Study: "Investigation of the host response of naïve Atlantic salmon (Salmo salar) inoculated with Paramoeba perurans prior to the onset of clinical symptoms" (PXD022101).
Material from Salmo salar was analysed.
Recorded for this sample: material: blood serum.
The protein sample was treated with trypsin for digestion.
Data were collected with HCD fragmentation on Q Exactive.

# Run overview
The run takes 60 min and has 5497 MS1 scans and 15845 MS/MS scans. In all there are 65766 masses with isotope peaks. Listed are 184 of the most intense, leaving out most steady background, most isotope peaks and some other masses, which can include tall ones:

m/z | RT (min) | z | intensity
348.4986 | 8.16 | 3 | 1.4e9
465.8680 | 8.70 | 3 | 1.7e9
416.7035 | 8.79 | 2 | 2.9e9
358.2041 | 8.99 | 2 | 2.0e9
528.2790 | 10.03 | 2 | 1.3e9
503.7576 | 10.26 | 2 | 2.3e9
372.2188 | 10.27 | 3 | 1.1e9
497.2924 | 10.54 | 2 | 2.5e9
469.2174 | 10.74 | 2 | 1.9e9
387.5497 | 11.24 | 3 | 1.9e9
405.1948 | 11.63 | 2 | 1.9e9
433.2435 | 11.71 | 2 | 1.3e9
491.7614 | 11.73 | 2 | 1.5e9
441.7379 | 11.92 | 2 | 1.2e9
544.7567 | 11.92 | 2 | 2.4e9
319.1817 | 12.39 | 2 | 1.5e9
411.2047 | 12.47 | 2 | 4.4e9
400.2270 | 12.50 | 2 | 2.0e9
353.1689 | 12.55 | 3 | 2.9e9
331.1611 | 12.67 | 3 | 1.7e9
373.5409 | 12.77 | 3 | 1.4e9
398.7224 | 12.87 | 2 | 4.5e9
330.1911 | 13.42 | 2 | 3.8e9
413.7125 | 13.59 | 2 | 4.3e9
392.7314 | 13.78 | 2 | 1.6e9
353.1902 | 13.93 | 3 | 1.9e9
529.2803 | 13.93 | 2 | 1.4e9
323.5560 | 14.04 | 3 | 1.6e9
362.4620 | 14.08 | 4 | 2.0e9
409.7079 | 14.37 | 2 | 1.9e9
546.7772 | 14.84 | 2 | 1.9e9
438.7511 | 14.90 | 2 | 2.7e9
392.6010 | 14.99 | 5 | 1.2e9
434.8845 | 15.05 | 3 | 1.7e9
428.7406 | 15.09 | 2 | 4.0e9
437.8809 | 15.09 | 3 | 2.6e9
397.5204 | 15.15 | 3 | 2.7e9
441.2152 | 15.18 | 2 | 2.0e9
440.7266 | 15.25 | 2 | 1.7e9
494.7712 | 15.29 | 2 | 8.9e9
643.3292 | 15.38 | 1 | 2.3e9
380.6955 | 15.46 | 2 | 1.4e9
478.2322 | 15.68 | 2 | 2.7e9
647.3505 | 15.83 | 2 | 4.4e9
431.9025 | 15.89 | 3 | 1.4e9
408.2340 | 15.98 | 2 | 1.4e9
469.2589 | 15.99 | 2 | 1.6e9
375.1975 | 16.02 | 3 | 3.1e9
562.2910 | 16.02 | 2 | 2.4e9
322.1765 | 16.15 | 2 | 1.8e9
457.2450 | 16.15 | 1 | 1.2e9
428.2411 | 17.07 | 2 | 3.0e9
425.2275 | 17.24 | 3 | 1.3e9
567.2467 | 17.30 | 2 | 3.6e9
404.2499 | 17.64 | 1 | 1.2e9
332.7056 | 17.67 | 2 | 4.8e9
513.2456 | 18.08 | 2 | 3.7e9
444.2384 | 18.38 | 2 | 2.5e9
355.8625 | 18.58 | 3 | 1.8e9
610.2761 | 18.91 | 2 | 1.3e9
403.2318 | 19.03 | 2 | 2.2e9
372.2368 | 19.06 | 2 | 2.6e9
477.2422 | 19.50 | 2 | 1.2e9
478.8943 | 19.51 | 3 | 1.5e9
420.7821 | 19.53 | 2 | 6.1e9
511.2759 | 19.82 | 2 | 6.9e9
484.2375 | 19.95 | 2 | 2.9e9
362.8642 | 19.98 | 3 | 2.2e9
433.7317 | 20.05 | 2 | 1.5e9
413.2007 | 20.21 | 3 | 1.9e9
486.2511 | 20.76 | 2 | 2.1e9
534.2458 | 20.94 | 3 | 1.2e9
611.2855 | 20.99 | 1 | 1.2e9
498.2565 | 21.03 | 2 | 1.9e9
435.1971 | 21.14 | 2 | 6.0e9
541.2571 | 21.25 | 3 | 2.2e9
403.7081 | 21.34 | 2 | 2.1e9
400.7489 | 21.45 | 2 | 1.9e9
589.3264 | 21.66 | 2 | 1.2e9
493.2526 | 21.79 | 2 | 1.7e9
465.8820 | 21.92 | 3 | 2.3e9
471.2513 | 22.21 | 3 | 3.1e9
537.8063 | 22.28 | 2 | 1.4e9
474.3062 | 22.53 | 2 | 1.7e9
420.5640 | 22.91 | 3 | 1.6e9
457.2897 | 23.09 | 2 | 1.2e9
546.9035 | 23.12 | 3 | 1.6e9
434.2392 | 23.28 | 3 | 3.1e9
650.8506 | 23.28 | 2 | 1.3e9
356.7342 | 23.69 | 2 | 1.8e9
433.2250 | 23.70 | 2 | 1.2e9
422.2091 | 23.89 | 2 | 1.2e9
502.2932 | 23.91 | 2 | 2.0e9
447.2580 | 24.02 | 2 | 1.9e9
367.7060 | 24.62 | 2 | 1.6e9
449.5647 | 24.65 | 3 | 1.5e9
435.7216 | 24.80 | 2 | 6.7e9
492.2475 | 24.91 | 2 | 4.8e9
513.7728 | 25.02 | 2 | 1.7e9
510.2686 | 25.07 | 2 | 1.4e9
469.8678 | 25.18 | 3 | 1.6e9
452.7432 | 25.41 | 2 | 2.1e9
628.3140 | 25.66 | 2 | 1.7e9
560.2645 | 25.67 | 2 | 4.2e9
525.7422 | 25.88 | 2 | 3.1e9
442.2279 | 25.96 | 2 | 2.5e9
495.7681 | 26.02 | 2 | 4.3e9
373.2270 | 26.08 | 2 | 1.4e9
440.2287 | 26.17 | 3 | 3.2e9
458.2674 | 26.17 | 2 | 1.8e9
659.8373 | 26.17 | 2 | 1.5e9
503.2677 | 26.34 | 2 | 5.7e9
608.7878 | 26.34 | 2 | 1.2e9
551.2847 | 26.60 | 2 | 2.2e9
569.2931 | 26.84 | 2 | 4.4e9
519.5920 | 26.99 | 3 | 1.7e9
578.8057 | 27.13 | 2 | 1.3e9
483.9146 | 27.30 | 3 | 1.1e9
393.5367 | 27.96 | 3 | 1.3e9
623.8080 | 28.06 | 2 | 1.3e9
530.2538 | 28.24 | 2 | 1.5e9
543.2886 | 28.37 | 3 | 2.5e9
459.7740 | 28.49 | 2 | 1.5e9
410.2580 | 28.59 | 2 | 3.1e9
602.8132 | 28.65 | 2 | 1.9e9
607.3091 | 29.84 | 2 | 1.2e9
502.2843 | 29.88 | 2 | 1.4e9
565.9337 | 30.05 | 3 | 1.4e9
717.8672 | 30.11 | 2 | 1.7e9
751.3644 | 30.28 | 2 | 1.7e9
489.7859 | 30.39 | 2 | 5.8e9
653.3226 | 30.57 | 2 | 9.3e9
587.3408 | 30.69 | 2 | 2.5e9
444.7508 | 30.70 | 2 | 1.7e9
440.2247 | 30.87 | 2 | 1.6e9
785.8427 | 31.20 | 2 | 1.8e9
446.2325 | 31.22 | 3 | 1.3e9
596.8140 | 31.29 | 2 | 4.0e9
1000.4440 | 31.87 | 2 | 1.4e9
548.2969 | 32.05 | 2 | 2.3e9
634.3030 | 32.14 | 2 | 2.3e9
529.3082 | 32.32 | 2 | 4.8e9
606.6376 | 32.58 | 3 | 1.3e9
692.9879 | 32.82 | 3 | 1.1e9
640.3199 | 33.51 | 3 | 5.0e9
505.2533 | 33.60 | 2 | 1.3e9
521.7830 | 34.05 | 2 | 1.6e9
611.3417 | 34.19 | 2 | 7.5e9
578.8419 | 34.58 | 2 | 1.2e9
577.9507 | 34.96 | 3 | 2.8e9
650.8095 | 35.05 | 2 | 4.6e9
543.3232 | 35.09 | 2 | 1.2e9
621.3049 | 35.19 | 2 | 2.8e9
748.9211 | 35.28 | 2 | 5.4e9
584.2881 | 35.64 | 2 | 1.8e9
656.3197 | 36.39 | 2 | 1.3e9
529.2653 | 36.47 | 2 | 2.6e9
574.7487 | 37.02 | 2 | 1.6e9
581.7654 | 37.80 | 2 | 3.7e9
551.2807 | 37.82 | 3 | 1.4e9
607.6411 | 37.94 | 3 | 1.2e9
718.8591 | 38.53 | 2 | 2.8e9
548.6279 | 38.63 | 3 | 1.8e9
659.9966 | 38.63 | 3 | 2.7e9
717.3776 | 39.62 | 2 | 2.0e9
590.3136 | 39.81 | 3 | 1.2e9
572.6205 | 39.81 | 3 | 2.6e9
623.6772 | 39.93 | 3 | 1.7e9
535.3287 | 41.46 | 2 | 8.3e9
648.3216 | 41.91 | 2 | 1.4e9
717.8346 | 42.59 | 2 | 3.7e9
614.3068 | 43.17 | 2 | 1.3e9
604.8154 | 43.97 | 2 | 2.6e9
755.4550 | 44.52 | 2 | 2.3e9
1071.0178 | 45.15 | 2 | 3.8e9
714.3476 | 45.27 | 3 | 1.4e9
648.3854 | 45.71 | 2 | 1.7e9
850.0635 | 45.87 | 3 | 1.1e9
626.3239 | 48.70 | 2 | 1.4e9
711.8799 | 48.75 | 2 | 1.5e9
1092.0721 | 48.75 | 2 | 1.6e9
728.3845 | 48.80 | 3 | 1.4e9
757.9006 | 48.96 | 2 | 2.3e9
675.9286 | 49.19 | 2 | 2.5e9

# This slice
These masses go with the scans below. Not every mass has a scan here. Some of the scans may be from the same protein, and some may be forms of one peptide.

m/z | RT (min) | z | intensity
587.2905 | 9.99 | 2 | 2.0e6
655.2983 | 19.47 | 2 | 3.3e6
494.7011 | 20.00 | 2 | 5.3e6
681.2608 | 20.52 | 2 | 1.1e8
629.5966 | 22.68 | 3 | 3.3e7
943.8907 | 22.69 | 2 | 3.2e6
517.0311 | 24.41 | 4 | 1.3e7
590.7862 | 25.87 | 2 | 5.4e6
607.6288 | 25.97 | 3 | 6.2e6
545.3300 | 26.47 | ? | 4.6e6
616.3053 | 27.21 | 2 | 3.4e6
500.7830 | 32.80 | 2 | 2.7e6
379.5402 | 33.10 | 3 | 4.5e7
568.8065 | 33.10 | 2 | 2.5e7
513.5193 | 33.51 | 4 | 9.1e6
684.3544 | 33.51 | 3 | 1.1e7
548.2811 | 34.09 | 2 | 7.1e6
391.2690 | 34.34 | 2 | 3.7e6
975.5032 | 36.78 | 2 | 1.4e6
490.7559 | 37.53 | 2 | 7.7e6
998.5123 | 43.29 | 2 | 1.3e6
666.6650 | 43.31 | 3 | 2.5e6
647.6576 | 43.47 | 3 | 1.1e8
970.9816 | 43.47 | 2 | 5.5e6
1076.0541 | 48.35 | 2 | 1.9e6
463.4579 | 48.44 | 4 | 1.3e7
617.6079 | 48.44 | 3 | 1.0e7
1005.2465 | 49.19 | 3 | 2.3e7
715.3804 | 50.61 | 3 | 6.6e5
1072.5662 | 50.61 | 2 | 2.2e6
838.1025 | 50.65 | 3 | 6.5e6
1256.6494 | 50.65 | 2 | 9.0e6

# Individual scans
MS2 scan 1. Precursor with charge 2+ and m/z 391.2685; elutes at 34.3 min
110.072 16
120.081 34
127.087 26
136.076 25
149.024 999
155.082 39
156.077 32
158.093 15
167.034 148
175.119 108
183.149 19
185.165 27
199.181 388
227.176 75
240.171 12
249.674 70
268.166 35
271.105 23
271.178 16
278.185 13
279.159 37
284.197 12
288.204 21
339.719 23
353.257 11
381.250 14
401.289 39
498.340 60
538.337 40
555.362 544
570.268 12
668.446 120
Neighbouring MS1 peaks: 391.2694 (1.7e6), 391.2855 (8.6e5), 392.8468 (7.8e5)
Shortlist:
1. LLGPLLR	0.98
Source protein: Coagulation factor VIII (LOC106604360, A0ABM3ES80)
Assigned peaks:
| m/z | ion |
|---|---|
| 127.087 | internal-GP-CO |
| 155.082 | internal-GP |
| 158.093 | y1-NH3 |
| 175.119 | y1 |
| 199.181 | a2 |
| 227.176 | b2 |
| 249.674 | y4²⁺ |
| 268.166 | internal-LGP |
| 271.178 | y2-NH3 |
| 278.185 | y5²⁺ |
| 284.197 | b3 |
| 288.204 | y2 |
| 353.257 | a4 |
| 381.250 | b4 |
| 401.289 | y3 |
| 498.340 | y4 |
| 538.337 | y5-NH3 |
| 555.362 | y5 |
| 668.446 | y6 |

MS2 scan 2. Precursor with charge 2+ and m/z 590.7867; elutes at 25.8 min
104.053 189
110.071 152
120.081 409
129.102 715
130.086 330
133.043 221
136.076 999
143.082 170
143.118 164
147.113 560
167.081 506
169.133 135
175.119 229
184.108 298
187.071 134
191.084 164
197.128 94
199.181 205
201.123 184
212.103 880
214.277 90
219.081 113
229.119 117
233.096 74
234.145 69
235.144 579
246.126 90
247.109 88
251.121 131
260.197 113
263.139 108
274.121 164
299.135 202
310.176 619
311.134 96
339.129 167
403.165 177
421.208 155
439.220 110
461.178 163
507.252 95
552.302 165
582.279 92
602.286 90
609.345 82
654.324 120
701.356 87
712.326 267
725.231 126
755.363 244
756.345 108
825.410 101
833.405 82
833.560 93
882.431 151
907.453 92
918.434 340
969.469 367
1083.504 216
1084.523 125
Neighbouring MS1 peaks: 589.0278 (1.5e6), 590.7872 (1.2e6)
Shortlist:
1. PNSGLC[+57.0215]LEYK	0.99
Source protein: Protein AMBP (AMBP, B5XD04)
Assigned peaks:
| m/z | ion |
|---|---|
| 129.102 | y1-H2O |
| 130.086 | y1-NH3 |
| 133.043 | imm C(cam) |
| 136.076 | imm Y |
| 147.113 | y1 |
| 184.108 | a2 |
| 212.103 | b2 |
| 246.126 | internal-LC[+57.0215]-CO |
| 274.121 | internal-LC[+57.0215] |
| 299.135 | b3 |
| 310.176 | y2 |
| 339.129 | b4-NH3 |
| 403.165 | internal-C[+57.0215]LE |
| 421.208 | y3-H2O |
| 439.220 | y3 |
| 552.302 | y4 |
| 582.279 | precursor-NH3²⁺ |
| 712.326 | y5 |
| 825.410 | y6 |
| 882.431 | y7 |
| 969.469 | y8 |
| 1083.504 | y9 |

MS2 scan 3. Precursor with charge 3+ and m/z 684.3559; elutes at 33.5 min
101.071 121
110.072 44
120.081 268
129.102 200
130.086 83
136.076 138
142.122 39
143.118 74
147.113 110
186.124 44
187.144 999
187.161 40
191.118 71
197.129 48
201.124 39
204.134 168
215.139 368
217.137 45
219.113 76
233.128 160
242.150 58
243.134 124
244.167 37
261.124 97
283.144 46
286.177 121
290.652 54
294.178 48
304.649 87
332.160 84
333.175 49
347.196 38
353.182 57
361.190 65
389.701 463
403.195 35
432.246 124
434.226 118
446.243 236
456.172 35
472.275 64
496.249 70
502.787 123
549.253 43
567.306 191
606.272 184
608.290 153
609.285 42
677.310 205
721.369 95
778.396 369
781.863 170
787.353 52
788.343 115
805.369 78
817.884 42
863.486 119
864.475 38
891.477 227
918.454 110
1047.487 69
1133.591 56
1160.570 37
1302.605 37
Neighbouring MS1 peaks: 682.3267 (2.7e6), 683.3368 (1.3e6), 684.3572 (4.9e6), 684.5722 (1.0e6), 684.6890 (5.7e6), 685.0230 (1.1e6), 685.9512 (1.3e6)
Shortlist:
1. HRGDAAIGILELQAGDTEGK	0.99
Source protein: Protein AMBP (AMBP, B5XD04)
Assigned peaks:
| m/z | ion |
|---|---|
| 101.071 | imm Q |
| 110.072 | imm H |
| 129.102 | y1-H2O |
| 130.086 | y1-NH3 |
| 147.113 | y1 |
| 186.124 | y2-H2O |
| 204.134 | y2 |
| 215.139 | internal-LE-CO |
| 242.150 | internal-LQ |
| 243.134 | internal-LE |
| 304.649 | b6²⁺ |
| 333.175 | y3 |
| 361.190 | b7²⁺ |
| 389.701 | b8²⁺ |
| 434.226 | y4 |
| 446.243 | b9²⁺ |
| 502.787 | b10²⁺ |
| 549.253 | y5 |
| 567.306 | b11²⁺ |
| 606.272 | y6 |
| 608.290 | b6 |
| 677.310 | y7 |
| 721.369 | b7 |
| 778.396 | b8 |
| 787.353 | y8-H2O |
| 788.343 | y8-NH3 |
| 805.369 | y8 |
| 863.486 | a9 |
| 891.477 | b9 |
| 918.454 | y9 |
| 1047.487 | y10 |
| 1133.591 | b11 |
| 1160.570 | y11 |

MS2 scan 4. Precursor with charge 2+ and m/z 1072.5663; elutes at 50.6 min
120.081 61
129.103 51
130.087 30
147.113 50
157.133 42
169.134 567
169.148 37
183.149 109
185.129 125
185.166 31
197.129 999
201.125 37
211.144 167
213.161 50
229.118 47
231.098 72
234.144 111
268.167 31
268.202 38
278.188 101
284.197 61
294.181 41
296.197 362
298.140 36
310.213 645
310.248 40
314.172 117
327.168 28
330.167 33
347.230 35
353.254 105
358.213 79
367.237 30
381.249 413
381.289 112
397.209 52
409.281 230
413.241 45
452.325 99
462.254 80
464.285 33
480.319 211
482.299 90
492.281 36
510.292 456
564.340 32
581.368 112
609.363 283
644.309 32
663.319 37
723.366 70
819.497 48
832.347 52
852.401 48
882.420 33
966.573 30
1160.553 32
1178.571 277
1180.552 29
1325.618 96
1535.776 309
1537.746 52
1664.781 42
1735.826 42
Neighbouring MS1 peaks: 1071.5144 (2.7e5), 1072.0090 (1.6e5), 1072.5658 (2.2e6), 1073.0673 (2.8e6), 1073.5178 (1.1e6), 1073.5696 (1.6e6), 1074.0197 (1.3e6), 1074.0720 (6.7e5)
Shortlist:
1. VPVLAEPLFPTQENFDLSK	0.99
Source protein: Protein AMBP (AMBP, B5XD04)
Assigned peaks:
| m/z | ion |
|---|---|
| 120.081 | imm F |
| 129.103 | y1-H2O |
| 130.087 | y1-NH3 |
| 147.113 | y1 |
| 157.133 | internal-LA-CO |
| 169.134 | a2 |
| 183.149 | internal-PL-CO |
| 185.129 | internal-LA |
| 185.166 | internal-VL-CO |
| 197.129 | b2 |
| 201.125 | internal-LS |
| 211.144 | internal-PL |
| 213.161 | internal-VL |
| 229.118 | internal-DL |
| 234.144 | y2 |
| 268.202 | a3 |
| 278.188 | b3-H2O |
| 284.197 | internal-VLA |
| 296.197 | b3 |
| 298.140 | internal-AEP |
| 310.213 | internal-PVL |
| 314.172 | internal-LAE |
| 327.168 | internal-PTQ |
| 347.230 | y3 |
| 358.213 | internal-PLF |
| 381.249 | internal-PVLA |
| 381.289 | a4 |
| 409.281 | b4 |
| 413.241 | internal-VLAE |
| 452.325 | a5 |
| 462.254 | y4 |
| 480.319 | b5 |
| 510.292 | internal-PVLAE |
| 581.368 | a6 |
| 609.363 | b6 |
| 663.319 | y11²⁺ |
| 723.366 | y6 |
| 819.497 | b8 |
| 852.401 | y7 |
| 966.573 | b9 |
| 1160.553 | y10-H2O |
| 1178.571 | y10 |
| 1535.776 | y13 |

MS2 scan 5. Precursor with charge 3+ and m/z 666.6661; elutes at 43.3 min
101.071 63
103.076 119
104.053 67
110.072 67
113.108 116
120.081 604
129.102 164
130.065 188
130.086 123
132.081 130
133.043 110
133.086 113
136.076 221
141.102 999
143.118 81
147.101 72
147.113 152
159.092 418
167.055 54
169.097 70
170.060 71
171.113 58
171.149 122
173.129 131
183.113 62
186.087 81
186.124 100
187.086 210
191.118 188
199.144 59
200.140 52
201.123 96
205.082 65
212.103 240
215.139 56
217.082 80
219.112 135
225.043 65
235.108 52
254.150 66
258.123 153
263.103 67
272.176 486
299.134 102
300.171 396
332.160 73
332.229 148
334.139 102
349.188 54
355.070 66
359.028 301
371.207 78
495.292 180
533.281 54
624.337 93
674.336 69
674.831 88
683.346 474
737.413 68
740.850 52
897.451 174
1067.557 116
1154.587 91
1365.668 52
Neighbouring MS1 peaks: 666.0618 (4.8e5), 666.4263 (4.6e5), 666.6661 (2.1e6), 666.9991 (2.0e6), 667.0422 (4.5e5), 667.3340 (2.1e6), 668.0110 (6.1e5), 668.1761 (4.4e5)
Shortlist:
1. IWAFDPNSGLC[+57.0215]LEYK[+57.0215]K	0.90
Source protein: Protein AMBP (AMBP, B5XD04)
Assigned peaks:
| m/z | ion |
|---|---|
| 120.081 | imm F |
| 129.102 | y1-H2O |
| 130.086 | y1-NH3 |
| 133.043 | imm C(cam) |
| 136.076 | imm Y |
| 143.118 | internal-GL-CO |
| 147.113 | y1 |
| 159.092 | imm W |
| 171.113 | internal-GL |
| 191.118 | internal-AF-CO |
| 212.103 | internal-PN |
| 219.112 | internal-AF |
| 235.108 | internal-FD-CO |
| 258.123 | internal-WA |
| 263.103 | internal-FD |
| 272.176 | a2 |
| 299.134 | internal-PNS |
| 300.171 | b2 |
| 332.229 | y2 |
| 334.139 | internal-AFD |
| 349.188 | internal-YK[+57.0215] |
| 371.207 | b3 |
| 495.292 | y3 |
| 624.337 | y4 |
| 674.336 | y11-H2O²⁺ |
| 674.831 | y11-NH3²⁺ |
| 683.346 | y11²⁺ |
| 737.413 | y5 |
| 897.451 | y6 |
| 1067.557 | y8 |
| 1154.587 | y9 |

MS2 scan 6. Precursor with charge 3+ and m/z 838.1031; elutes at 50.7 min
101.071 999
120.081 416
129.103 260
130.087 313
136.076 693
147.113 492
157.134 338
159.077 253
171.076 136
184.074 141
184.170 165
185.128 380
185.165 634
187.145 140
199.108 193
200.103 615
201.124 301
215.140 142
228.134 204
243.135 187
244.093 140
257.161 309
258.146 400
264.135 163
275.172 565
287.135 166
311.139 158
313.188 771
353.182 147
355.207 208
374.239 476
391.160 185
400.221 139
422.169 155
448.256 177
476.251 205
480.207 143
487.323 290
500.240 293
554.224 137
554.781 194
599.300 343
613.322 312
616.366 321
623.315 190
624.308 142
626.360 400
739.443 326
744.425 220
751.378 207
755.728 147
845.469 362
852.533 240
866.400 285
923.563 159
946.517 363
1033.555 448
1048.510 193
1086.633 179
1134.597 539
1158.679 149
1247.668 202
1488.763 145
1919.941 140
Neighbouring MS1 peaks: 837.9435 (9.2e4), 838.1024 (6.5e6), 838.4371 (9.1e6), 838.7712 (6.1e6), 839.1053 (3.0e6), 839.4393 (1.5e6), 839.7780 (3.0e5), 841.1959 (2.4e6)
Shortlist:
1. LAQYFQDLSAQLTSTTQELVQK	0.99
Source protein: Type-4 ice-structuring protein (AFP4, B5X6Y1)
Assigned peaks:
| m/z | ion |
|---|---|
| 101.071 | imm Q |
| 120.081 | imm F |
| 129.103 | y1-H2O |
| 130.087 | y1-NH3 |
| 136.076 | imm Y |
| 147.113 | y1 |
| 157.134 | a2 |
| 159.077 | internal-SA |
| 185.128 | b2 |
| 187.145 | internal-LT-CO |
| 200.103 | internal-AQ |
| 201.124 | internal-LS |
| 215.140 | internal-LT |
| 228.134 | internal-VQ |
| 243.135 | internal-EL |
| 244.093 | internal-QD |
| 257.161 | y2-H2O |
| 258.146 | y2-NH3 |
| 275.172 | y2 |
| 287.135 | internal-SAQ |
| 311.139 | internal-YF |
| 313.188 | b3 |
| 374.239 | y3 |
| 391.160 | internal-FQD |
| 400.221 | internal-LSAQ |
| 448.256 | a4 |
| 476.251 | b4 |
| 487.323 | y4 |
| 554.224 | internal-YFQD |
| 616.366 | y5 |
| 623.315 | b5 |
| 744.425 | y6 |
| 751.378 | b6 |
| 845.469 | y7 |
| 866.400 | b7 |
| 946.517 | y8 |
| 1033.555 | y9 |
| 1048.510 | b9-H2O |
| 1134.597 | y10 |
| 1247.668 | y11 |

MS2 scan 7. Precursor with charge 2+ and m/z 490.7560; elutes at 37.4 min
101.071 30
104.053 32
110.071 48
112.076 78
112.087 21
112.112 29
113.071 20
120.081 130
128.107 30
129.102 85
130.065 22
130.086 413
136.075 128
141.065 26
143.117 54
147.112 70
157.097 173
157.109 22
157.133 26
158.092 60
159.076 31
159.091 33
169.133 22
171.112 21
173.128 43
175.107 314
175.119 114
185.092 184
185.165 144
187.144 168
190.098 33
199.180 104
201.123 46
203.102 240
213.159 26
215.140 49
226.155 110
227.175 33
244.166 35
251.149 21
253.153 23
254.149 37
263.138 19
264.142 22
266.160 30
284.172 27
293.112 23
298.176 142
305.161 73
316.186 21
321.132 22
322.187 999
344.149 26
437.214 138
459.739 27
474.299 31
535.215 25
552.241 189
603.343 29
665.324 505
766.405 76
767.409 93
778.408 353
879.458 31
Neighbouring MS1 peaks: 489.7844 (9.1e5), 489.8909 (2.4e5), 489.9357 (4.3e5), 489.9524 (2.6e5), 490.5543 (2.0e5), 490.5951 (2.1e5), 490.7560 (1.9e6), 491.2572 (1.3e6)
Shortlist:
1. TTILDDFR	0.99
Source protein: Protein AMBP (AMBP, B5XD04)
Assigned peaks:
| m/z | ion |
|---|---|
| 112.087 | imm R-NH3 |
| 120.081 | imm F |
| 157.109 | y1-H2O |
| 158.092 | y1-NH3 |
| 175.107 | a2 |
| 175.119 | y1 |
| 185.092 | b2-H2O |
| 187.144 | internal-TI-CO |
| 199.180 | internal-IL-CO |
| 203.102 | b2 |
| 215.140 | internal-TI |
| 227.175 | internal-IL |
| 298.176 | b3-H2O |
| 305.161 | y2-NH3 |
| 316.186 | b3 |
| 322.187 | y2 |
| 437.214 | y3 |
| 535.215 | y4-NH3 |
| 552.241 | y4 |
| 665.324 | y5 |
| 778.408 | y6 |
| 879.458 | y7 |

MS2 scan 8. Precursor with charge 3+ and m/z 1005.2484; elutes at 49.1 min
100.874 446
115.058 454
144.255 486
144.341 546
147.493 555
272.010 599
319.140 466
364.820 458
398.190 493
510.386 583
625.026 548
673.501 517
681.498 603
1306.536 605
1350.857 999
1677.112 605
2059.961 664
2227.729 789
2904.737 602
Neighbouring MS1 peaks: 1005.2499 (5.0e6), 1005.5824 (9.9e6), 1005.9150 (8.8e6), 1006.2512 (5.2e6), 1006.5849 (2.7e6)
Shortlist: not identified

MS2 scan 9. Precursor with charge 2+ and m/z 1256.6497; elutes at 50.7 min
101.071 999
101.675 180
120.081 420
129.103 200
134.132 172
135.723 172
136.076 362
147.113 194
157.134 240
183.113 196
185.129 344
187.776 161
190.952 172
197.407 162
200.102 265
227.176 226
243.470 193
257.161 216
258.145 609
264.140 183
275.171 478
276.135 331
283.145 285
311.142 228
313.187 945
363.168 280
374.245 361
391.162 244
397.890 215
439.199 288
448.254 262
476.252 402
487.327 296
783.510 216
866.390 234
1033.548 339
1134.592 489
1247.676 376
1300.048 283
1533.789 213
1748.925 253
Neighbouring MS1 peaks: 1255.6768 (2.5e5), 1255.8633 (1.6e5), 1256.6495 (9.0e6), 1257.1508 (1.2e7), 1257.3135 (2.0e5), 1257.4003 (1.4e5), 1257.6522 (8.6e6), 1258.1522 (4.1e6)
The same neutral mass as scan 6, at another charge and at about the same time. The peaks in common include scan 6's b7, y1, y2, y3, y4, y9, y10 and y11.
Shortlist:
1. LAQYFQDLSAQLTSTTQELVQK	0.99
Source protein: Type-4 ice-structuring protein (AFP4, B5X6Y1)
Assigned peaks:
| m/z | ion |
|---|---|
| 101.071 | imm Q |
| 120.081 | imm F |
| 129.103 | y1-H2O |
| 136.076 | imm Y |
| 147.113 | y1 |
| 157.134 | a2 |
| 185.129 | b2 |
| 200.102 | internal-AQ |
| 257.161 | y2-H2O |
| 258.145 | y2-NH3 |
| 275.171 | y2 |
| 276.135 | internal-FQ |
| 313.187 | b3 |
| 363.168 | internal-AQY |
| 374.245 | y3 |
| 391.162 | internal-FQD |
| 439.199 | internal-QYF |
| 448.254 | a4 |
| 476.252 | b4 |
| 487.327 | y4 |
| 866.390 | b7 |
| 1033.548 | y9 |
| 1134.592 | y10 |
| 1247.676 | y11 |
| 1533.789 | y14 |

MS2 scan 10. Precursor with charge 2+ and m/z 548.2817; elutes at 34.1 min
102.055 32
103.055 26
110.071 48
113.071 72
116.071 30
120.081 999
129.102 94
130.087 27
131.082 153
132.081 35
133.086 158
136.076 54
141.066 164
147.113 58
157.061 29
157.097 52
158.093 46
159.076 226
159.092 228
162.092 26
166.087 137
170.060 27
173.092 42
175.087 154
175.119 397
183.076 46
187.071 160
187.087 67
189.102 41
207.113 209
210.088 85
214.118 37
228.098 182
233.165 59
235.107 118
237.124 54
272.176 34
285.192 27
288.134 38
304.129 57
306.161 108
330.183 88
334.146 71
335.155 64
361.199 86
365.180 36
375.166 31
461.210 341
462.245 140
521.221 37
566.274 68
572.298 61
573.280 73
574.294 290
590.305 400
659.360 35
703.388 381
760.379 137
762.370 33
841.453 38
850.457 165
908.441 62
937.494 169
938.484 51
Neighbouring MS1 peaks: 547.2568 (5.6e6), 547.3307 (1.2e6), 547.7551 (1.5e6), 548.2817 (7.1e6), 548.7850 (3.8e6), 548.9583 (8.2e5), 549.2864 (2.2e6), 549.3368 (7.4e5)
Shortlist:
1. ASSFLQTWR	0.99
Source protein: Coagulation factor VIII (LOC106604360, A0ABM3ES80)
Assigned peaks:
| m/z | ion |
|---|---|
| 120.081 | imm F |
| 131.082 | a2 |
| 141.066 | b2-H2O |
| 158.093 | y1-NH3 |
| 159.076 | b2 |
| 159.092 | imm W |
| 175.119 | y1 |
| 207.113 | internal-SF-CO |
| 228.098 | b3-H2O |
| 235.107 | internal-SF |
| 288.134 | internal-TW |
| 361.199 | y2 |
| 375.166 | b4-H2O |
| 462.245 | y3 |
| 572.298 | y4-H2O |
| 573.280 | y4-NH3 |
| 590.305 | y4 |
| 703.388 | y5 |
| 850.457 | y6 |
| 937.494 | y7 |

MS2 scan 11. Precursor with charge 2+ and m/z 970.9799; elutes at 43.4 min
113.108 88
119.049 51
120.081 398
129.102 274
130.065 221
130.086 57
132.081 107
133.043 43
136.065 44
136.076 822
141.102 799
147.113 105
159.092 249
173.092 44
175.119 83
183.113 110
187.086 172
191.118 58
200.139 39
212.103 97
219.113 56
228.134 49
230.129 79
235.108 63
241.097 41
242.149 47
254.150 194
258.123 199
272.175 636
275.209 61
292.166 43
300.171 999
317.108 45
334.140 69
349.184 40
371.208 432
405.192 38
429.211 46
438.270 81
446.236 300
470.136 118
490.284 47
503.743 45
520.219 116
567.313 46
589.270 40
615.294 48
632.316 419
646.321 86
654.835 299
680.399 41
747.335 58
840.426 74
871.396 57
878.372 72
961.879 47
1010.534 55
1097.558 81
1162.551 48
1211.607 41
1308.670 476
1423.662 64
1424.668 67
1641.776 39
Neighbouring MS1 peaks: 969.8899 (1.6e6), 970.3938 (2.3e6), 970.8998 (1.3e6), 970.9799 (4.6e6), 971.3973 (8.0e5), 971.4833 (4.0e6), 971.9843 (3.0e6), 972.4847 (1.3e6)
Relative to scan 5, the neutral mass is about 57.03 Da lighter. Recurring here: scan 5's b2, b3 and y1. Moved by the same mass: that scan's y3 to 438.270, y4 to 567.313, y6 to 840.426, y8 to 1010.534, y9 to 1097.558.
Shortlist:
1. IWAFDPNSGLC[+57.0215]LEYKK	0.99
Source protein: Protein AMBP (AMBP, B5XD04)
Assigned peaks:
| m/z | ion |
|---|---|
| 120.081 | imm F |
| 129.102 | y1-H2O |
| 130.086 | y1-NH3 |
| 133.043 | imm C(cam) |
| 136.076 | imm Y |
| 147.113 | y1 |
| 159.092 | imm W |
| 191.118 | internal-AF-CO |
| 212.103 | internal-PN |
| 219.113 | internal-AF |
| 230.129 | internal-WA-CO |
| 258.123 | internal-WA |
| 272.175 | a2 |
| 275.209 | y2 |
| 292.166 | internal-YK |
| 300.171 | b2 |
| 334.140 | internal-AFD |
| 371.208 | b3 |
| 405.192 | internal-WAF |
| 438.270 | y3 |
| 520.219 | internal-WAFD |
| 567.313 | y4 |
| 615.294 | b5-H2O |
| 646.321 | y11-NH3²⁺ |
| 654.835 | y11²⁺ |
| 680.399 | y5 |
| 840.426 | y6 |
| 1010.534 | y8 |
| 1097.558 | y9 |
| 1211.607 | y10 |
| 1308.670 | y11 |
| 1641.776 | y14 |

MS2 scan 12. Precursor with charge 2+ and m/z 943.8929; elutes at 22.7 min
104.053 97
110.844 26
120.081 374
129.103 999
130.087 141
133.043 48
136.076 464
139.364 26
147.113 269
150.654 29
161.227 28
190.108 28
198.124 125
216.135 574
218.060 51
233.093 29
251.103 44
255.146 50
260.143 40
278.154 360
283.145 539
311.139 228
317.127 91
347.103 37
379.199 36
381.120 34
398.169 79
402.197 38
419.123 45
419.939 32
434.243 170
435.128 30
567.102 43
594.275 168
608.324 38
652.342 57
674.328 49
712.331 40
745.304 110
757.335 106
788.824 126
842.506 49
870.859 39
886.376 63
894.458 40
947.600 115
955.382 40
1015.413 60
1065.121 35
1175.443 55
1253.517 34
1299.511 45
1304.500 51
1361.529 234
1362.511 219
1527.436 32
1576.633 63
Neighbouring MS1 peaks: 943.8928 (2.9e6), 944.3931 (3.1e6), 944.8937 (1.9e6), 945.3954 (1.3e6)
Shortlist:
1. FYSKGEC[+57.0215]EEYC[+57.0215]GVMK	0.99
Source protein: Protein AMBP (AMBP, B5XD04)
Assigned peaks:
| m/z | ion |
|---|---|
| 104.053 | imm M |
| 120.081 | imm F |
| 129.103 | y1-H2O |
| 130.087 | y1-NH3 |
| 133.043 | imm C(cam) |
| 136.076 | imm Y |
| 147.113 | y1 |
| 198.124 | internal-SK-H2O |
| 216.135 | internal-SK |
| 218.060 | internal-C[+57.0215]G |
| 233.093 | internal-YS-H2O |
| 251.103 | internal-YS |
| 260.143 | y2-H2O |
| 278.154 | y2 |
| 283.145 | a2 |
| 311.139 | b2 |
| 317.127 | internal-C[+57.0215]GV |
| 347.103 | internal-GEC[+57.0215] |
| 379.199 | internal-YSK |
| 381.120 | internal-YC[+57.0215]G |
| 398.169 | b3 |
| 402.197 | internal-SKGE |
| 419.123 | internal-EC[+57.0215]E |
| 434.243 | y4 |
| 594.275 | y5 |
| 712.331 | b6 |
| 745.304 | y12²⁺ |
| 757.335 | y6 |
| 788.824 | y13²⁺ |
| 886.376 | y7 |
| 1015.413 | y8 |
| 1175.443 | y9 |
| 1304.500 | y10 |
| 1361.529 | y11 |
| 1576.633 | y13 |

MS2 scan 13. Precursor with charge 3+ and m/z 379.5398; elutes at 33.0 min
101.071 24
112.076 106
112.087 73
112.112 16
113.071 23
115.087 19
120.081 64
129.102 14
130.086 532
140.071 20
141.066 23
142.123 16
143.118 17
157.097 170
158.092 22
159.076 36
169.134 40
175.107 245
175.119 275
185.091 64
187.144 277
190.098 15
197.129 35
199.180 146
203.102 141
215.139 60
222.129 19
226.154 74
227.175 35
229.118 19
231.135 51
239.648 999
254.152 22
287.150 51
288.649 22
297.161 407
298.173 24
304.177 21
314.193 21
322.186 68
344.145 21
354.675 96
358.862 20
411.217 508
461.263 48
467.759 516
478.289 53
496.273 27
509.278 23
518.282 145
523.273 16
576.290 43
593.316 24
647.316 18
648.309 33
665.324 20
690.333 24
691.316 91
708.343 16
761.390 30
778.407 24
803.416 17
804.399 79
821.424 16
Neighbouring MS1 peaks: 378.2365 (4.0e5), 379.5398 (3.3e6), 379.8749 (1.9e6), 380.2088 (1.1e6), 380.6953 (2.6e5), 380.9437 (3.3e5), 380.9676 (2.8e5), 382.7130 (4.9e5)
Relative to scan 7, the neutral mass is about 156.10 Da heavier. Recurring here: scan 7's b2 and y1. Shifted by that mass: that scan's y2 to 478.289 (y3 here), y3 to 593.316 (y4 here), y4 to 708.343 (y5 here), y5 to 821.424 (y6 here).
Shortlist:
1. TTILDDFRR	0.99
Source protein: Protein AMBP (AMBP, B5XD04)
Assigned peaks:
| m/z | ion |
|---|---|
| 112.087 | imm R-NH3 |
| 120.081 | imm F |
| 158.092 | y1-NH3 |
| 175.107 | a2 |
| 175.119 | y1 |
| 185.091 | b2-H2O |
| 187.144 | internal-TI-CO |
| 197.129 | internal-TI-H2O |
| 199.180 | internal-IL-CO |
| 203.102 | b2 |
| 215.139 | internal-TI |
| 227.175 | internal-IL |
| 229.118 | internal-LD |
| 231.135 | y3-NH3²⁺ |
| 239.648 | y3²⁺ |
| 288.649 | y4-NH3²⁺ |
| 297.161 | y4²⁺ |
| 298.173 | b3-H2O |
| 304.177 | internal-FR |
| 314.193 | y2-NH3 |
| 344.145 | internal-LDD |
| 354.675 | y5²⁺ |
| 411.217 | y6²⁺ |
| 461.263 | y3-NH3 |
| 467.759 | y7²⁺ |
| 478.289 | y3 |
| 509.278 | y8-H2O²⁺ |
| 518.282 | y8²⁺ |
| 576.290 | y4-NH3 |
| 593.316 | y4 |
| 690.333 | y5-H2O |
| 691.316 | y5-NH3 |
| 708.343 | y5 |
| 803.416 | y6-H2O |
| 804.399 | y6-NH3 |
| 821.424 | y6 |

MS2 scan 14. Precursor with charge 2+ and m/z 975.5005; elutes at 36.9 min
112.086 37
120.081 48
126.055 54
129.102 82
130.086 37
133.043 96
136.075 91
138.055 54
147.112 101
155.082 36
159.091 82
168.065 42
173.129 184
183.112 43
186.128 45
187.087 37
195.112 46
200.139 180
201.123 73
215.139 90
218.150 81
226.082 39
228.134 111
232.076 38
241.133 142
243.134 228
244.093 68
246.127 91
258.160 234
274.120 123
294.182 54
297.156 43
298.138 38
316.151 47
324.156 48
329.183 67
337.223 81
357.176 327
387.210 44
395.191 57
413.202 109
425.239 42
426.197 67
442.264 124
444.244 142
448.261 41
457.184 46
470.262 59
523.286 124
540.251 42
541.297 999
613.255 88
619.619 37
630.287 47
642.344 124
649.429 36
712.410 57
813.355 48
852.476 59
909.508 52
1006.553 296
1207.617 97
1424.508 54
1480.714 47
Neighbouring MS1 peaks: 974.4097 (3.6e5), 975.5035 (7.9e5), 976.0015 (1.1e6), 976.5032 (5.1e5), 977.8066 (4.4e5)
Shortlist:
1. LENIC[+57.0215]LSNPGPITPPEAK	0.99
Source protein: Pentraxin-related protein PTX3 (LOC106613249, A0A1S3T2H8)
Assigned peaks:
| m/z | ion |
|---|---|
| 129.102 | y1-H2O |
| 130.086 | y1-NH3 |
| 133.043 | imm C(cam) |
| 147.112 | y1 |
| 155.082 | internal-PG |
| 195.112 | internal-PP |
| 200.139 | y2-H2O |
| 201.123 | y2-NH3 |
| 215.139 | a2 |
| 218.150 | y2 |
| 226.082 | internal-EN-H2O |
| 228.134 | internal-NI |
| 243.134 | b2 |
| 244.093 | internal-EN |
| 246.127 | internal-IC[+57.0215]-CO |
| 274.120 | internal-IC[+57.0215] |
| 298.138 | internal-PEA |
| 324.156 | internal-PPE |
| 329.183 | a3 |
| 357.176 | b3 |
| 395.191 | internal-PPEA |
| 442.264 | a4 |
| 444.244 | y4 |
| 470.262 | b4 |
| 523.286 | y5-H2O |
| 541.297 | y5 |
| 630.287 | b5 |
| 642.344 | y6 |
| 852.476 | y8 |
| 909.508 | y9 |
| 1006.553 | y10 |
| 1207.617 | y12 |

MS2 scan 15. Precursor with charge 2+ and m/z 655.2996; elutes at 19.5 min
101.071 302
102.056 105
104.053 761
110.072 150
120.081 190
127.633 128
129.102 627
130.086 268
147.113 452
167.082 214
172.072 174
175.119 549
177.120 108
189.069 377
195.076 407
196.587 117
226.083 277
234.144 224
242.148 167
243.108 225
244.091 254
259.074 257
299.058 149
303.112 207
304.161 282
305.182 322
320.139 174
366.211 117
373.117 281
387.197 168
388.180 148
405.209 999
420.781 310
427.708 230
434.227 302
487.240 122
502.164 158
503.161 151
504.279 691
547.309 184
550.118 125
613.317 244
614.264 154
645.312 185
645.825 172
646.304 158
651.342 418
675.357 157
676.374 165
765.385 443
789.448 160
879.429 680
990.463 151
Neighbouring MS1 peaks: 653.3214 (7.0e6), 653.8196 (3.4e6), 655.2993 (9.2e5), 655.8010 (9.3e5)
Shortlist:
1. MGNQNNFVTER	0.99
Source protein: Protein AMBP (AMBP, B5XD04)
Assigned peaks:
| m/z | ion |
|---|---|
| 101.071 | imm Q |
| 102.056 | imm E |
| 104.053 | imm M |
| 120.081 | imm F |
| 172.072 | internal-GN |
| 175.119 | y1 |
| 189.069 | b2 |
| 243.108 | internal-NQ |
| 303.112 | b3 |
| 304.161 | y2 |
| 387.197 | y3-H2O |
| 388.180 | y3-NH3 |
| 405.209 | y3 |
| 504.279 | y4 |
| 646.304 | precursor-H2O²⁺ |
| 651.342 | y5 |
| 765.385 | y6 |
| 879.429 | y7 |
| 990.463 | y8-NH3 |

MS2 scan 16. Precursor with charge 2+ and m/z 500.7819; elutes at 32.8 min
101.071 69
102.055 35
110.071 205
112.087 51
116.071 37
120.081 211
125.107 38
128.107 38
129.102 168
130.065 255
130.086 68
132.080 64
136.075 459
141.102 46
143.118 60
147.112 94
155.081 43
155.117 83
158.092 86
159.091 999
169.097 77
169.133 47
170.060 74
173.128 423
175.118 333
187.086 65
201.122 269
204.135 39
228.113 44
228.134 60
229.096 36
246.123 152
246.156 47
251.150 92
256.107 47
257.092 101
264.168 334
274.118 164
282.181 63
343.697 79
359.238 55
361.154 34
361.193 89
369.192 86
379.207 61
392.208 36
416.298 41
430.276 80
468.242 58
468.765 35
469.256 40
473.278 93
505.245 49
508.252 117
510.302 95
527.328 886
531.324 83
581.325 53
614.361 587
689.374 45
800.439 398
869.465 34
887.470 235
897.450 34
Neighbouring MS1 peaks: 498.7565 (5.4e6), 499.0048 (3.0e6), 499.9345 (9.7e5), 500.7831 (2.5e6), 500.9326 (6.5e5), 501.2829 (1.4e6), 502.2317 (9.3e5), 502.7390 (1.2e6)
Shortlist:
1. LSWSPALAR	0.99
Source protein: Coagulation factor VIII (LOC106604360, A0ABM3ES80)
Assigned peaks:
| m/z | ion |
|---|---|
| 112.087 | imm R-NH3 |
| 141.102 | internal-PA-CO |
| 158.092 | y1-NH3 |
| 159.091 | imm W |
| 169.097 | internal-PA |
| 173.128 | a2 |
| 175.118 | y1 |
| 201.122 | b2 |
| 246.123 | internal-SW-CO |
| 246.156 | y2 |
| 256.107 | internal-SW-H2O |
| 264.168 | y5²⁺ |
| 274.118 | internal-SW |
| 282.181 | internal-PAL |
| 359.238 | y3 |
| 369.192 | b3-H2O |
| 392.208 | y7-NH3²⁺ |
| 430.276 | y4 |
| 510.302 | y5-NH3 |
| 527.328 | y5 |
| 614.361 | y6 |
| 800.439 | y7 |
| 869.465 | y8-H2O |
| 887.470 | y8 |

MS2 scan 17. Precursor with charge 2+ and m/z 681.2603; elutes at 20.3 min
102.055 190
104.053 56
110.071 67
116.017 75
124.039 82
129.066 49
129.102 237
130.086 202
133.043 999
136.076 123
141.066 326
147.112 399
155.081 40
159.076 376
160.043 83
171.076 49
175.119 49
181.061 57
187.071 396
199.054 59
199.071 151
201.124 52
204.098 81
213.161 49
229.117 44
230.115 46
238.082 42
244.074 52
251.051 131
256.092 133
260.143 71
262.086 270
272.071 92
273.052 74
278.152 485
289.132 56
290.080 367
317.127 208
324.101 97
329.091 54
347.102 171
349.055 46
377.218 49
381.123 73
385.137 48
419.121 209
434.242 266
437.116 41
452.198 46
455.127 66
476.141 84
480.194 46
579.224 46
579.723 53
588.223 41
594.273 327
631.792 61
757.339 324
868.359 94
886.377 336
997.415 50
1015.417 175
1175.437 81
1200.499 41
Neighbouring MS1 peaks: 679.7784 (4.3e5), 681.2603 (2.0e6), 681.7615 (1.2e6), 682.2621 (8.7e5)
Relative to scan 12, the neutral mass is about 525.27 Da lighter. Shared peaks include scan 12's y1, y2, y4, y5, y6, y7, y8 and y9. Shifted by that mass: that scan's b6 to 187.071 (b2 here).
Shortlist:
1. GEC[+57.0215]EEYC[+57.0215]GVMK	0.99
Source protein: Protein AMBP (AMBP, B5XD04)
Assigned peaks:
| m/z | ion |
|---|---|
| 102.055 | imm E |
| 104.053 | imm M |
| 129.102 | y1-H2O |
| 130.086 | y1-NH3 |
| 133.043 | imm C(cam) |
| 136.076 | imm Y |
| 147.112 | y1 |
| 159.076 | a2 |
| 187.071 | b2 |
| 260.143 | y2-H2O |
| 262.086 | internal-EC[+57.0215]-CO |
| 272.071 | internal-EC[+57.0215]-H2O |
| 278.152 | y2 |
| 290.080 | internal-EC[+57.0215] |
| 317.127 | internal-C[+57.0215]GV |
| 324.101 | internal-YC[+57.0215] |
| 329.091 | b3-H2O |
| 347.102 | b3 |
| 377.218 | y3 |
| 381.123 | internal-YC[+57.0215]G |
| 419.121 | internal-EC[+57.0215]E |
| 434.242 | y4 |
| 476.141 | b4 |
| 579.224 | y9-H2O²⁺ |
| 579.723 | y9-NH3²⁺ |
| 588.223 | y9²⁺ |
| 594.273 | y5 |
| 757.339 | y6 |
| 868.359 | y7-H2O |
| 886.377 | y7 |
| 997.415 | y8-H2O |
| 1015.417 | y8 |
| 1175.437 | y9 |

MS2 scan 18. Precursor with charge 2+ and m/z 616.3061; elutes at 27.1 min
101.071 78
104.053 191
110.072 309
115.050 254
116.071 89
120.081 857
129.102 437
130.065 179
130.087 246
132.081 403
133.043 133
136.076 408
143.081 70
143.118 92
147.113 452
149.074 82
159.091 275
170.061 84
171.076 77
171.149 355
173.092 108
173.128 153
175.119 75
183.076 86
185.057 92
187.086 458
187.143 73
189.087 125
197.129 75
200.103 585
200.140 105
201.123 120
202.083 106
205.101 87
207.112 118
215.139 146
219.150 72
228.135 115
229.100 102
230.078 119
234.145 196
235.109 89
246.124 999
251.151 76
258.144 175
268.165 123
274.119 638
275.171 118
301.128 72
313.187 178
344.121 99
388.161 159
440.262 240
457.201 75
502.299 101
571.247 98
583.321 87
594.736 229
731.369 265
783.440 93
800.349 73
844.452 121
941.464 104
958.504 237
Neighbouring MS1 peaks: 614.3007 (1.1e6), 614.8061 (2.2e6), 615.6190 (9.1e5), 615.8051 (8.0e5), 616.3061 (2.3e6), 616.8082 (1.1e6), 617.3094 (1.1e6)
Shortlist:
1. SWNINDNIQK	0.99
Source protein: Coagulation factor VIII (LOC106604360, A0ABM3ES80)
Assigned peaks:
| m/z | ion |
|---|---|
| 101.071 | imm Q |
| 129.102 | y1-H2O |
| 130.087 | y1-NH3 |
| 147.113 | y1 |
| 159.091 | imm W |
| 246.124 | a2 |
| 258.144 | y2-NH3 |
| 274.119 | b2 |
| 275.171 | y2 |
| 344.121 | internal-NDN |
| 388.161 | b3 |
| 457.201 | internal-NIND |
| 502.299 | y4 |
| 731.369 | y6 |
| 844.452 | y7 |
| 941.464 | y8-NH3 |
| 958.504 | y8 |

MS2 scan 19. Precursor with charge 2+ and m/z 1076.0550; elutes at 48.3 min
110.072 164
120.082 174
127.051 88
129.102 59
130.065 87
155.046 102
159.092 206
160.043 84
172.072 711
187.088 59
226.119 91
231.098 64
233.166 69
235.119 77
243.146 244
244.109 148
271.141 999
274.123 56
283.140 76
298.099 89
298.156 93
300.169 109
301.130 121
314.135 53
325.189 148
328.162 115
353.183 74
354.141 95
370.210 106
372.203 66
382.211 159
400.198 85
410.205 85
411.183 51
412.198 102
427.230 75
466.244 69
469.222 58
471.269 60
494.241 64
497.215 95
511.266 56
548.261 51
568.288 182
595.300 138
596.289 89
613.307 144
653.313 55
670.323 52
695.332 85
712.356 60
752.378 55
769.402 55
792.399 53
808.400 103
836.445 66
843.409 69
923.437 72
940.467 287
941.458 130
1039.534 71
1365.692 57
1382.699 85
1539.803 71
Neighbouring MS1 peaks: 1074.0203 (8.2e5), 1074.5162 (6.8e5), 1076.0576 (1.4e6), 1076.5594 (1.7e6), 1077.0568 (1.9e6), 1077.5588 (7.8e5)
Shortlist:
1. GNVVGWGVTEIVPHGGAQFIN	0.98
Source protein: Pentraxin-related protein PTX3 (LOC106613249, A0A1S3T2H8)
Assigned peaks:
| m/z | ion |
|---|---|
| 110.072 | imm H |
| 120.082 | imm F |
| 155.046 | b2-NH3 |
| 159.092 | imm W |
| 172.072 | b2 |
| 231.098 | internal-TE |
| 235.119 | internal-PH |
| 243.146 | a3 |
| 244.109 | internal-GW |
| 271.141 | b3 |
| 301.130 | internal-GWG |
| 353.183 | b4-NH3 |
| 370.210 | b4 |
| 400.198 | internal-VGWG |
| 410.205 | b5-NH3 |
| 427.230 | b5 |
| 548.261 | internal-PHGGAQ |
| 595.300 | b6-H2O |
| 596.289 | b6-NH3 |
| 613.307 | b6 |
| 653.313 | b7-NH3 |
| 670.323 | b7 |
| 752.378 | b8-NH3 |
| 769.402 | b8 |
| 843.409 | y8 |
| 923.437 | y9-NH3 |
| 940.467 | y9 |
| 1039.534 | y10 |
| 1365.692 | y13-NH3 |
| 1382.699 | y13 |

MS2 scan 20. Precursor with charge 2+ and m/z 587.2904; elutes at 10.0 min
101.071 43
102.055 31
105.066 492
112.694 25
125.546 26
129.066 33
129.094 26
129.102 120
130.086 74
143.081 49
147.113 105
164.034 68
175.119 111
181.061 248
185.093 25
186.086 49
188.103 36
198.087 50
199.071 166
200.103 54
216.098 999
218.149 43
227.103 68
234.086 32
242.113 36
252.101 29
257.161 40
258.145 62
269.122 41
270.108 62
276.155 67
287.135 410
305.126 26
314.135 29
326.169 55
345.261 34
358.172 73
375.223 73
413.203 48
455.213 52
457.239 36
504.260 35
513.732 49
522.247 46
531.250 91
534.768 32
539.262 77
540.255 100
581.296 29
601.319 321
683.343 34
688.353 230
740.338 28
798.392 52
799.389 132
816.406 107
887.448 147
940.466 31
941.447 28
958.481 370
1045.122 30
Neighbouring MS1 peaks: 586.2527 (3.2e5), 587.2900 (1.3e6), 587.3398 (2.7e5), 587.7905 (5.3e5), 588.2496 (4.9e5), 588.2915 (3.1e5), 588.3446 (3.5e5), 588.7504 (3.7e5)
Shortlist:
1. SQAAQSPEVEK	0.99
Source protein: Type-4 ice-structuring protein (AFP4, B5X6Y1)
Assigned peaks:
| m/z | ion |
|---|---|
| 101.071 | imm Q |
| 102.055 | imm E |
| 129.102 | y1-H2O |
| 130.086 | y1-NH3 |
| 143.081 | internal-AA |
| 147.113 | y1 |
| 185.093 | internal-SP |
| 188.103 | a2 |
| 198.087 | b2-H2O |
| 199.071 | b2-NH3 |
| 200.103 | internal-QA |
| 216.098 | b2 |
| 227.103 | internal-PE |
| 258.145 | y2-H2O |
| 269.122 | b3-H2O |
| 270.108 | b3-NH3 |
| 276.155 | y2 |
| 287.135 | b3 |
| 314.135 | internal-SPE |
| 326.169 | internal-PEV |
| 358.172 | b4 |
| 375.223 | y3 |
| 413.203 | internal-SPEV |
| 455.213 | internal-PEVE |
| 504.260 | y4 |
| 534.768 | y10-H2O²⁺ |
| 601.319 | y5 |
| 688.353 | y6 |
| 798.392 | y7-H2O |
| 799.389 | y7-NH3 |
| 816.406 | y7 |
| 887.448 | y8 |
| 940.466 | y9-H2O |
| 941.447 | y9-NH3 |
| 958.481 | y9 |

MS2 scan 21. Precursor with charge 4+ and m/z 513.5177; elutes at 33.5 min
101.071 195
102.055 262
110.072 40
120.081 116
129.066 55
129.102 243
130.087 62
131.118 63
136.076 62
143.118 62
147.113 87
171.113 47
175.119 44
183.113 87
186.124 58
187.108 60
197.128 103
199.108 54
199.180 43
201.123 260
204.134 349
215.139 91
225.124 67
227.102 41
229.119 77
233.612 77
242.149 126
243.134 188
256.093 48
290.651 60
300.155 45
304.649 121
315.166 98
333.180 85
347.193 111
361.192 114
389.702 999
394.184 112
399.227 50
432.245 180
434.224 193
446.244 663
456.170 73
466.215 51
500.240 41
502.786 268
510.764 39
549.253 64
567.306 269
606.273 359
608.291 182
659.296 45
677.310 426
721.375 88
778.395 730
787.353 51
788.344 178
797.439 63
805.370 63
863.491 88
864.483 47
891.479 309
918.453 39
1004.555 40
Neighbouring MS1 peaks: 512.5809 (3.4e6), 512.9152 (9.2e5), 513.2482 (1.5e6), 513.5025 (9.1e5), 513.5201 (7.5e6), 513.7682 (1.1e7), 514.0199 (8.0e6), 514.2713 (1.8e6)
Same neutral mass as scan 3, at another charge and at about the same time. Shared peaks include that scan's y2, y3, y4, y5, y6, y7, y8 and y9.
Shortlist:
1. HRGDAAIGILELQAGDTEGK	0.99
Source protein: Protein AMBP (AMBP, B5XD04)
Assigned peaks:
| m/z | ion |
|---|---|
| 101.071 | imm Q |
| 102.055 | imm E |
| 110.072 | imm H |
| 129.066 | internal-AG |
| 129.102 | y1-H2O |
| 130.087 | y1-NH3 |
| 143.118 | internal-IG-CO |
| 147.113 | y1 |
| 171.113 | internal-IG |
| 186.124 | y2-H2O |
| 187.108 | y2-NH3 |
| 204.134 | y2 |
| 215.139 | internal-LE-CO |
| 225.124 | internal-LE-H2O |
| 233.612 | b4²⁺ |
| 242.149 | internal-LQ |
| 243.134 | internal-LE |
| 304.649 | b6²⁺ |
| 315.166 | y3-H2O |
| 333.180 | y3 |
| 361.192 | b7²⁺ |
| 389.702 | b8²⁺ |
| 394.184 | y8-H2O²⁺ |
| 434.224 | y4 |
| 446.244 | b9²⁺ |
| 466.215 | b4 |
| 502.786 | b10²⁺ |
| 549.253 | y5 |
| 567.306 | b11²⁺ |
| 606.273 | y6 |
| 608.291 | b6 |
| 659.296 | y7-H2O |
| 677.310 | y7 |
| 721.375 | b7 |
| 778.395 | b8 |
| 787.353 | y8-H2O |
| 788.344 | y8-NH3 |
| 805.370 | y8 |
| 863.491 | a9 |
| 891.479 | b9 |
| 918.453 | y9 |
| 1004.555 | b10 |

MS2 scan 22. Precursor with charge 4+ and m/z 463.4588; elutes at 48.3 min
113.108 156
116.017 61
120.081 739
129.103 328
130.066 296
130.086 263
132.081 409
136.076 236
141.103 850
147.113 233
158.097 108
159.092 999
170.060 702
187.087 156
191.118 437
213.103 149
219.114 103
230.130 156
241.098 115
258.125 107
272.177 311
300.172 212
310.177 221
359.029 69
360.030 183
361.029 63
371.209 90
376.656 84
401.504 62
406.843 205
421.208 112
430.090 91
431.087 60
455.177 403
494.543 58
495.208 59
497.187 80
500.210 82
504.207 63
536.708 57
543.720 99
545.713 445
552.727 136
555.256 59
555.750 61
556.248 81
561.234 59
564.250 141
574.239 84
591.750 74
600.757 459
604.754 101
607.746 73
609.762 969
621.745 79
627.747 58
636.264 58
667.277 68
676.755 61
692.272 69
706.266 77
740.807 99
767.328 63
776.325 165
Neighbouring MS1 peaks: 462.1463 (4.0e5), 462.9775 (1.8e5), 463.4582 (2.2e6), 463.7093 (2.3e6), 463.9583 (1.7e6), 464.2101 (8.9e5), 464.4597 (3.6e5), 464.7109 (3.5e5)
Against scan 11, the neutral mass is about 90.14 Da lighter. The peaks in common include scan 11's b2, b3 and y1. Shifted by that mass, divided by the ion's charge: scan 11's y11²⁺ to 609.762 (y10²⁺ here).
Shortlist:
1. IWAFDPNSGLC[+57.0215]LEYK with a calcium ion in place of two protons (+37.947 Da) (unlocalised)	0.90
Source protein: Protein AMBP (AMBP, B5XD04)
Assigned peaks:
| m/z | ion |
|---|---|
| 120.081 | imm F |
| 129.103 | y1-H2O |
| 130.086 | y1-NH3 |
| 136.076 | imm Y |
| 147.113 | y1 |
| 159.092 | imm W |
| 191.118 | internal-AF-CO |
| 219.114 | internal-AF |
| 230.130 | internal-WA-CO |
| 258.125 | internal-WA |
| 272.177 | a2 |
| 300.172 | b2 |
| 310.177 | y2 |
| 371.209 | b3 |
| 495.208 | y8-H2O²⁺ |
| 504.207 | y8²⁺ |
| 552.727 | y9-NH3²⁺ |
| 561.234 | y9²⁺ |
| 600.757 | y10-H2O²⁺ |
| 609.762 | y10²⁺ |
| 667.277 | y11²⁺ |
| 740.807 | y12²⁺ |
| 767.328 | y13-H2O²⁺ |
| 776.325 | y13²⁺ |

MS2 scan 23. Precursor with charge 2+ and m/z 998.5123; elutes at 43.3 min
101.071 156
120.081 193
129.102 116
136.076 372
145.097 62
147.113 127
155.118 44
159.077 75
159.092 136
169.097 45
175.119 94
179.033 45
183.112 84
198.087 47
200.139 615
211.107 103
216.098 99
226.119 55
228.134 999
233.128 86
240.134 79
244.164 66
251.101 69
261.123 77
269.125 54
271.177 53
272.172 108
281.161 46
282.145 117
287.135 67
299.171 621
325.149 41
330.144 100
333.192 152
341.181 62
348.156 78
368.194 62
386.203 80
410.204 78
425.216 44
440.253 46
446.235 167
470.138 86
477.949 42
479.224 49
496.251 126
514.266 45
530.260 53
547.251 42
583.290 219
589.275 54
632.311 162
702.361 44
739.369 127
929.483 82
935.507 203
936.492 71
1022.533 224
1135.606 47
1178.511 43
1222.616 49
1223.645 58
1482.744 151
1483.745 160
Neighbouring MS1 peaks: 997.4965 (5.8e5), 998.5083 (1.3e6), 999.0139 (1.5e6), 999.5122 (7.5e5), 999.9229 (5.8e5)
Shortlist:
1. NLASQPYSISPVGVSYWK	0.99
Source protein: Coagulation factor VIII (LOC106604360, A0ABM3ES80)
Assigned peaks:
| m/z | ion |
|---|---|
| 101.071 | imm Q |
| 129.102 | y1-H2O |
| 136.076 | imm Y |
| 147.113 | y1 |
| 159.077 | internal-AS |
| 159.092 | imm W |
| 198.087 | internal-SQ-H2O |
| 200.139 | a2 |
| 211.107 | b2-NH3 |
| 216.098 | internal-SQ |
| 226.119 | internal-QP |
| 228.134 | b2 |
| 233.128 | internal-PY-CO |
| 251.101 | internal-YS |
| 261.123 | internal-PY |
| 269.125 | internal-ASQ-H2O |
| 271.177 | a3 |
| 281.161 | b3-H2O |
| 282.145 | b3-NH3 |
| 287.135 | internal-ASQ |
| 299.171 | b3 |
| 330.144 | internal-PYS-H2O |
| 333.192 | y2 |
| 341.181 | internal-SPVG |
| 348.156 | internal-PYS |
| 368.194 | b4-H2O |
| 386.203 | b4 |
| 440.253 | internal-PVGVS |
| 479.224 | y3-NH3 |
| 496.251 | y3 |
| 514.266 | b5 |
| 583.290 | y4 |
| 739.369 | y6 |
| 935.507 | y8 |
| 1022.533 | y9 |
| 1135.606 | y10 |
| 1482.744 | y13 |
| 1483.745 | b15-NH3 |

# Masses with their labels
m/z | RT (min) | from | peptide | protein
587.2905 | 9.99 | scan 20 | SQAAQSPEVEK | AFP4
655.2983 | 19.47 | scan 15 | MGNQNNFVTER | AMBP
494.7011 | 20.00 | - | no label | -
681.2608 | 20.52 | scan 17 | GEC[+57.0215]EEYC[+57.0215]GVMK | AMBP
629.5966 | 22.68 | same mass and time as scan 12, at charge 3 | FYSKGEC[+57.0215]EEYC[+57.0215]GVMK | AMBP
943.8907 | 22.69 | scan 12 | FYSKGEC[+57.0215]EEYC[+57.0215]GVMK | AMBP
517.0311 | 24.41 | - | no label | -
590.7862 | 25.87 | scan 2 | PNSGLC[+57.0215]LEYK | AMBP
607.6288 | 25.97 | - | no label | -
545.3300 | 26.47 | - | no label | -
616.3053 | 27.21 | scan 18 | SWNINDNIQK | Coagulation factor VIII (A0ABM3ES80)
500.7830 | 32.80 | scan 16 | LSWSPALAR | Coagulation factor VIII (A0ABM3ES80)
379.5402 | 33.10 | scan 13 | TTILDDFRR | AMBP
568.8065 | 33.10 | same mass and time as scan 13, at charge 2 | TTILDDFRR | AMBP
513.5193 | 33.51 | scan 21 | HRGDAAIGILELQAGDTEGK | AMBP
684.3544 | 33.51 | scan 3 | HRGDAAIGILELQAGDTEGK | AMBP
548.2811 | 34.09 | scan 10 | ASSFLQTWR | Coagulation factor VIII (A0ABM3ES80)
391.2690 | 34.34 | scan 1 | LLGPLLR | Coagulation factor VIII (A0ABM3ES80)
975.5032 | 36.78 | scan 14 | LENIC[+57.0215]LSNPGPITPPEAK | Pentraxin-related protein PTX3 (A0A1S3T2H8)
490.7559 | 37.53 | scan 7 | TTILDDFR | AMBP
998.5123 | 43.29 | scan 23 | NLASQPYSISPVGVSYWK | Coagulation factor VIII (A0ABM3ES80)
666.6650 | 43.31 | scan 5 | IWAFDPNSGLC[+57.0215]LEYK[+57.0215]K | AMBP
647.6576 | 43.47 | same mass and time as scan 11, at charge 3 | IWAFDPNSGLC[+57.0215]LEYKK | AMBP
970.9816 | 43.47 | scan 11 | IWAFDPNSGLC[+57.0215]LEYKK | AMBP
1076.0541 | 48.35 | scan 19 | GNVVGWGVTEIVPHGGAQFIN | Pentraxin-related protein PTX3 (A0A1S3T2H8)
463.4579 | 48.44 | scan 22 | IWAFDPNSGLC[+57.0215]LEYK plus a calcium ion in place of two protons (+37.947 Da), site not determined | AMBP
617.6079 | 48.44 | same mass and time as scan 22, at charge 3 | IWAFDPNSGLC[+57.0215]LEYK and a calcium ion in place of two protons (+37.947 Da), position not fixed by the fragments | AMBP
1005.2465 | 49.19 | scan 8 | no label | -
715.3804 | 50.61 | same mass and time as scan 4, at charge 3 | VPVLAEPLFPTQENFDLSK | AMBP
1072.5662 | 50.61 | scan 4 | VPVLAEPLFPTQENFDLSK | AMBP
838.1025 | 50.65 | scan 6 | LAQYFQDLSAQLTSTTQELVQK | AFP4
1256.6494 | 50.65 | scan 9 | LAQYFQDLSAQLTSTTQELVQK | AFP4

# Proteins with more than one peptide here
- Scans 1, 10, 16, 18 and 23: 5 peptides of Coagulation factor VIII (LOC106604360, A0ABM3ES80). These scans cover residues 105-122, 459-465, 594-603 and 1599-1616 of its 1741 residues.
- Scans 2, 3, 4, 5, 7, 11, 12, 13, 15, 17, 21 and 22: 10 peptides of Protein AMBP (AMBP, B5XD04). These scans cover residues 20-38, 58-77, 158-166, 271-281, 308-323 and 333-347 of its 357 residues.
- Scans 6, 9 and 20: 2 peptides of Type-4 ice-structuring protein (AFP4, B5X6Y1). These scans cover residues 18-50 of its 120 residues.
- Scans 14 and 19: 2 peptides of Pentraxin-related protein PTX3 (LOC106613249, A0A1S3T2H8). These scans cover residues 178-195 and 437-457 of its 457 residues.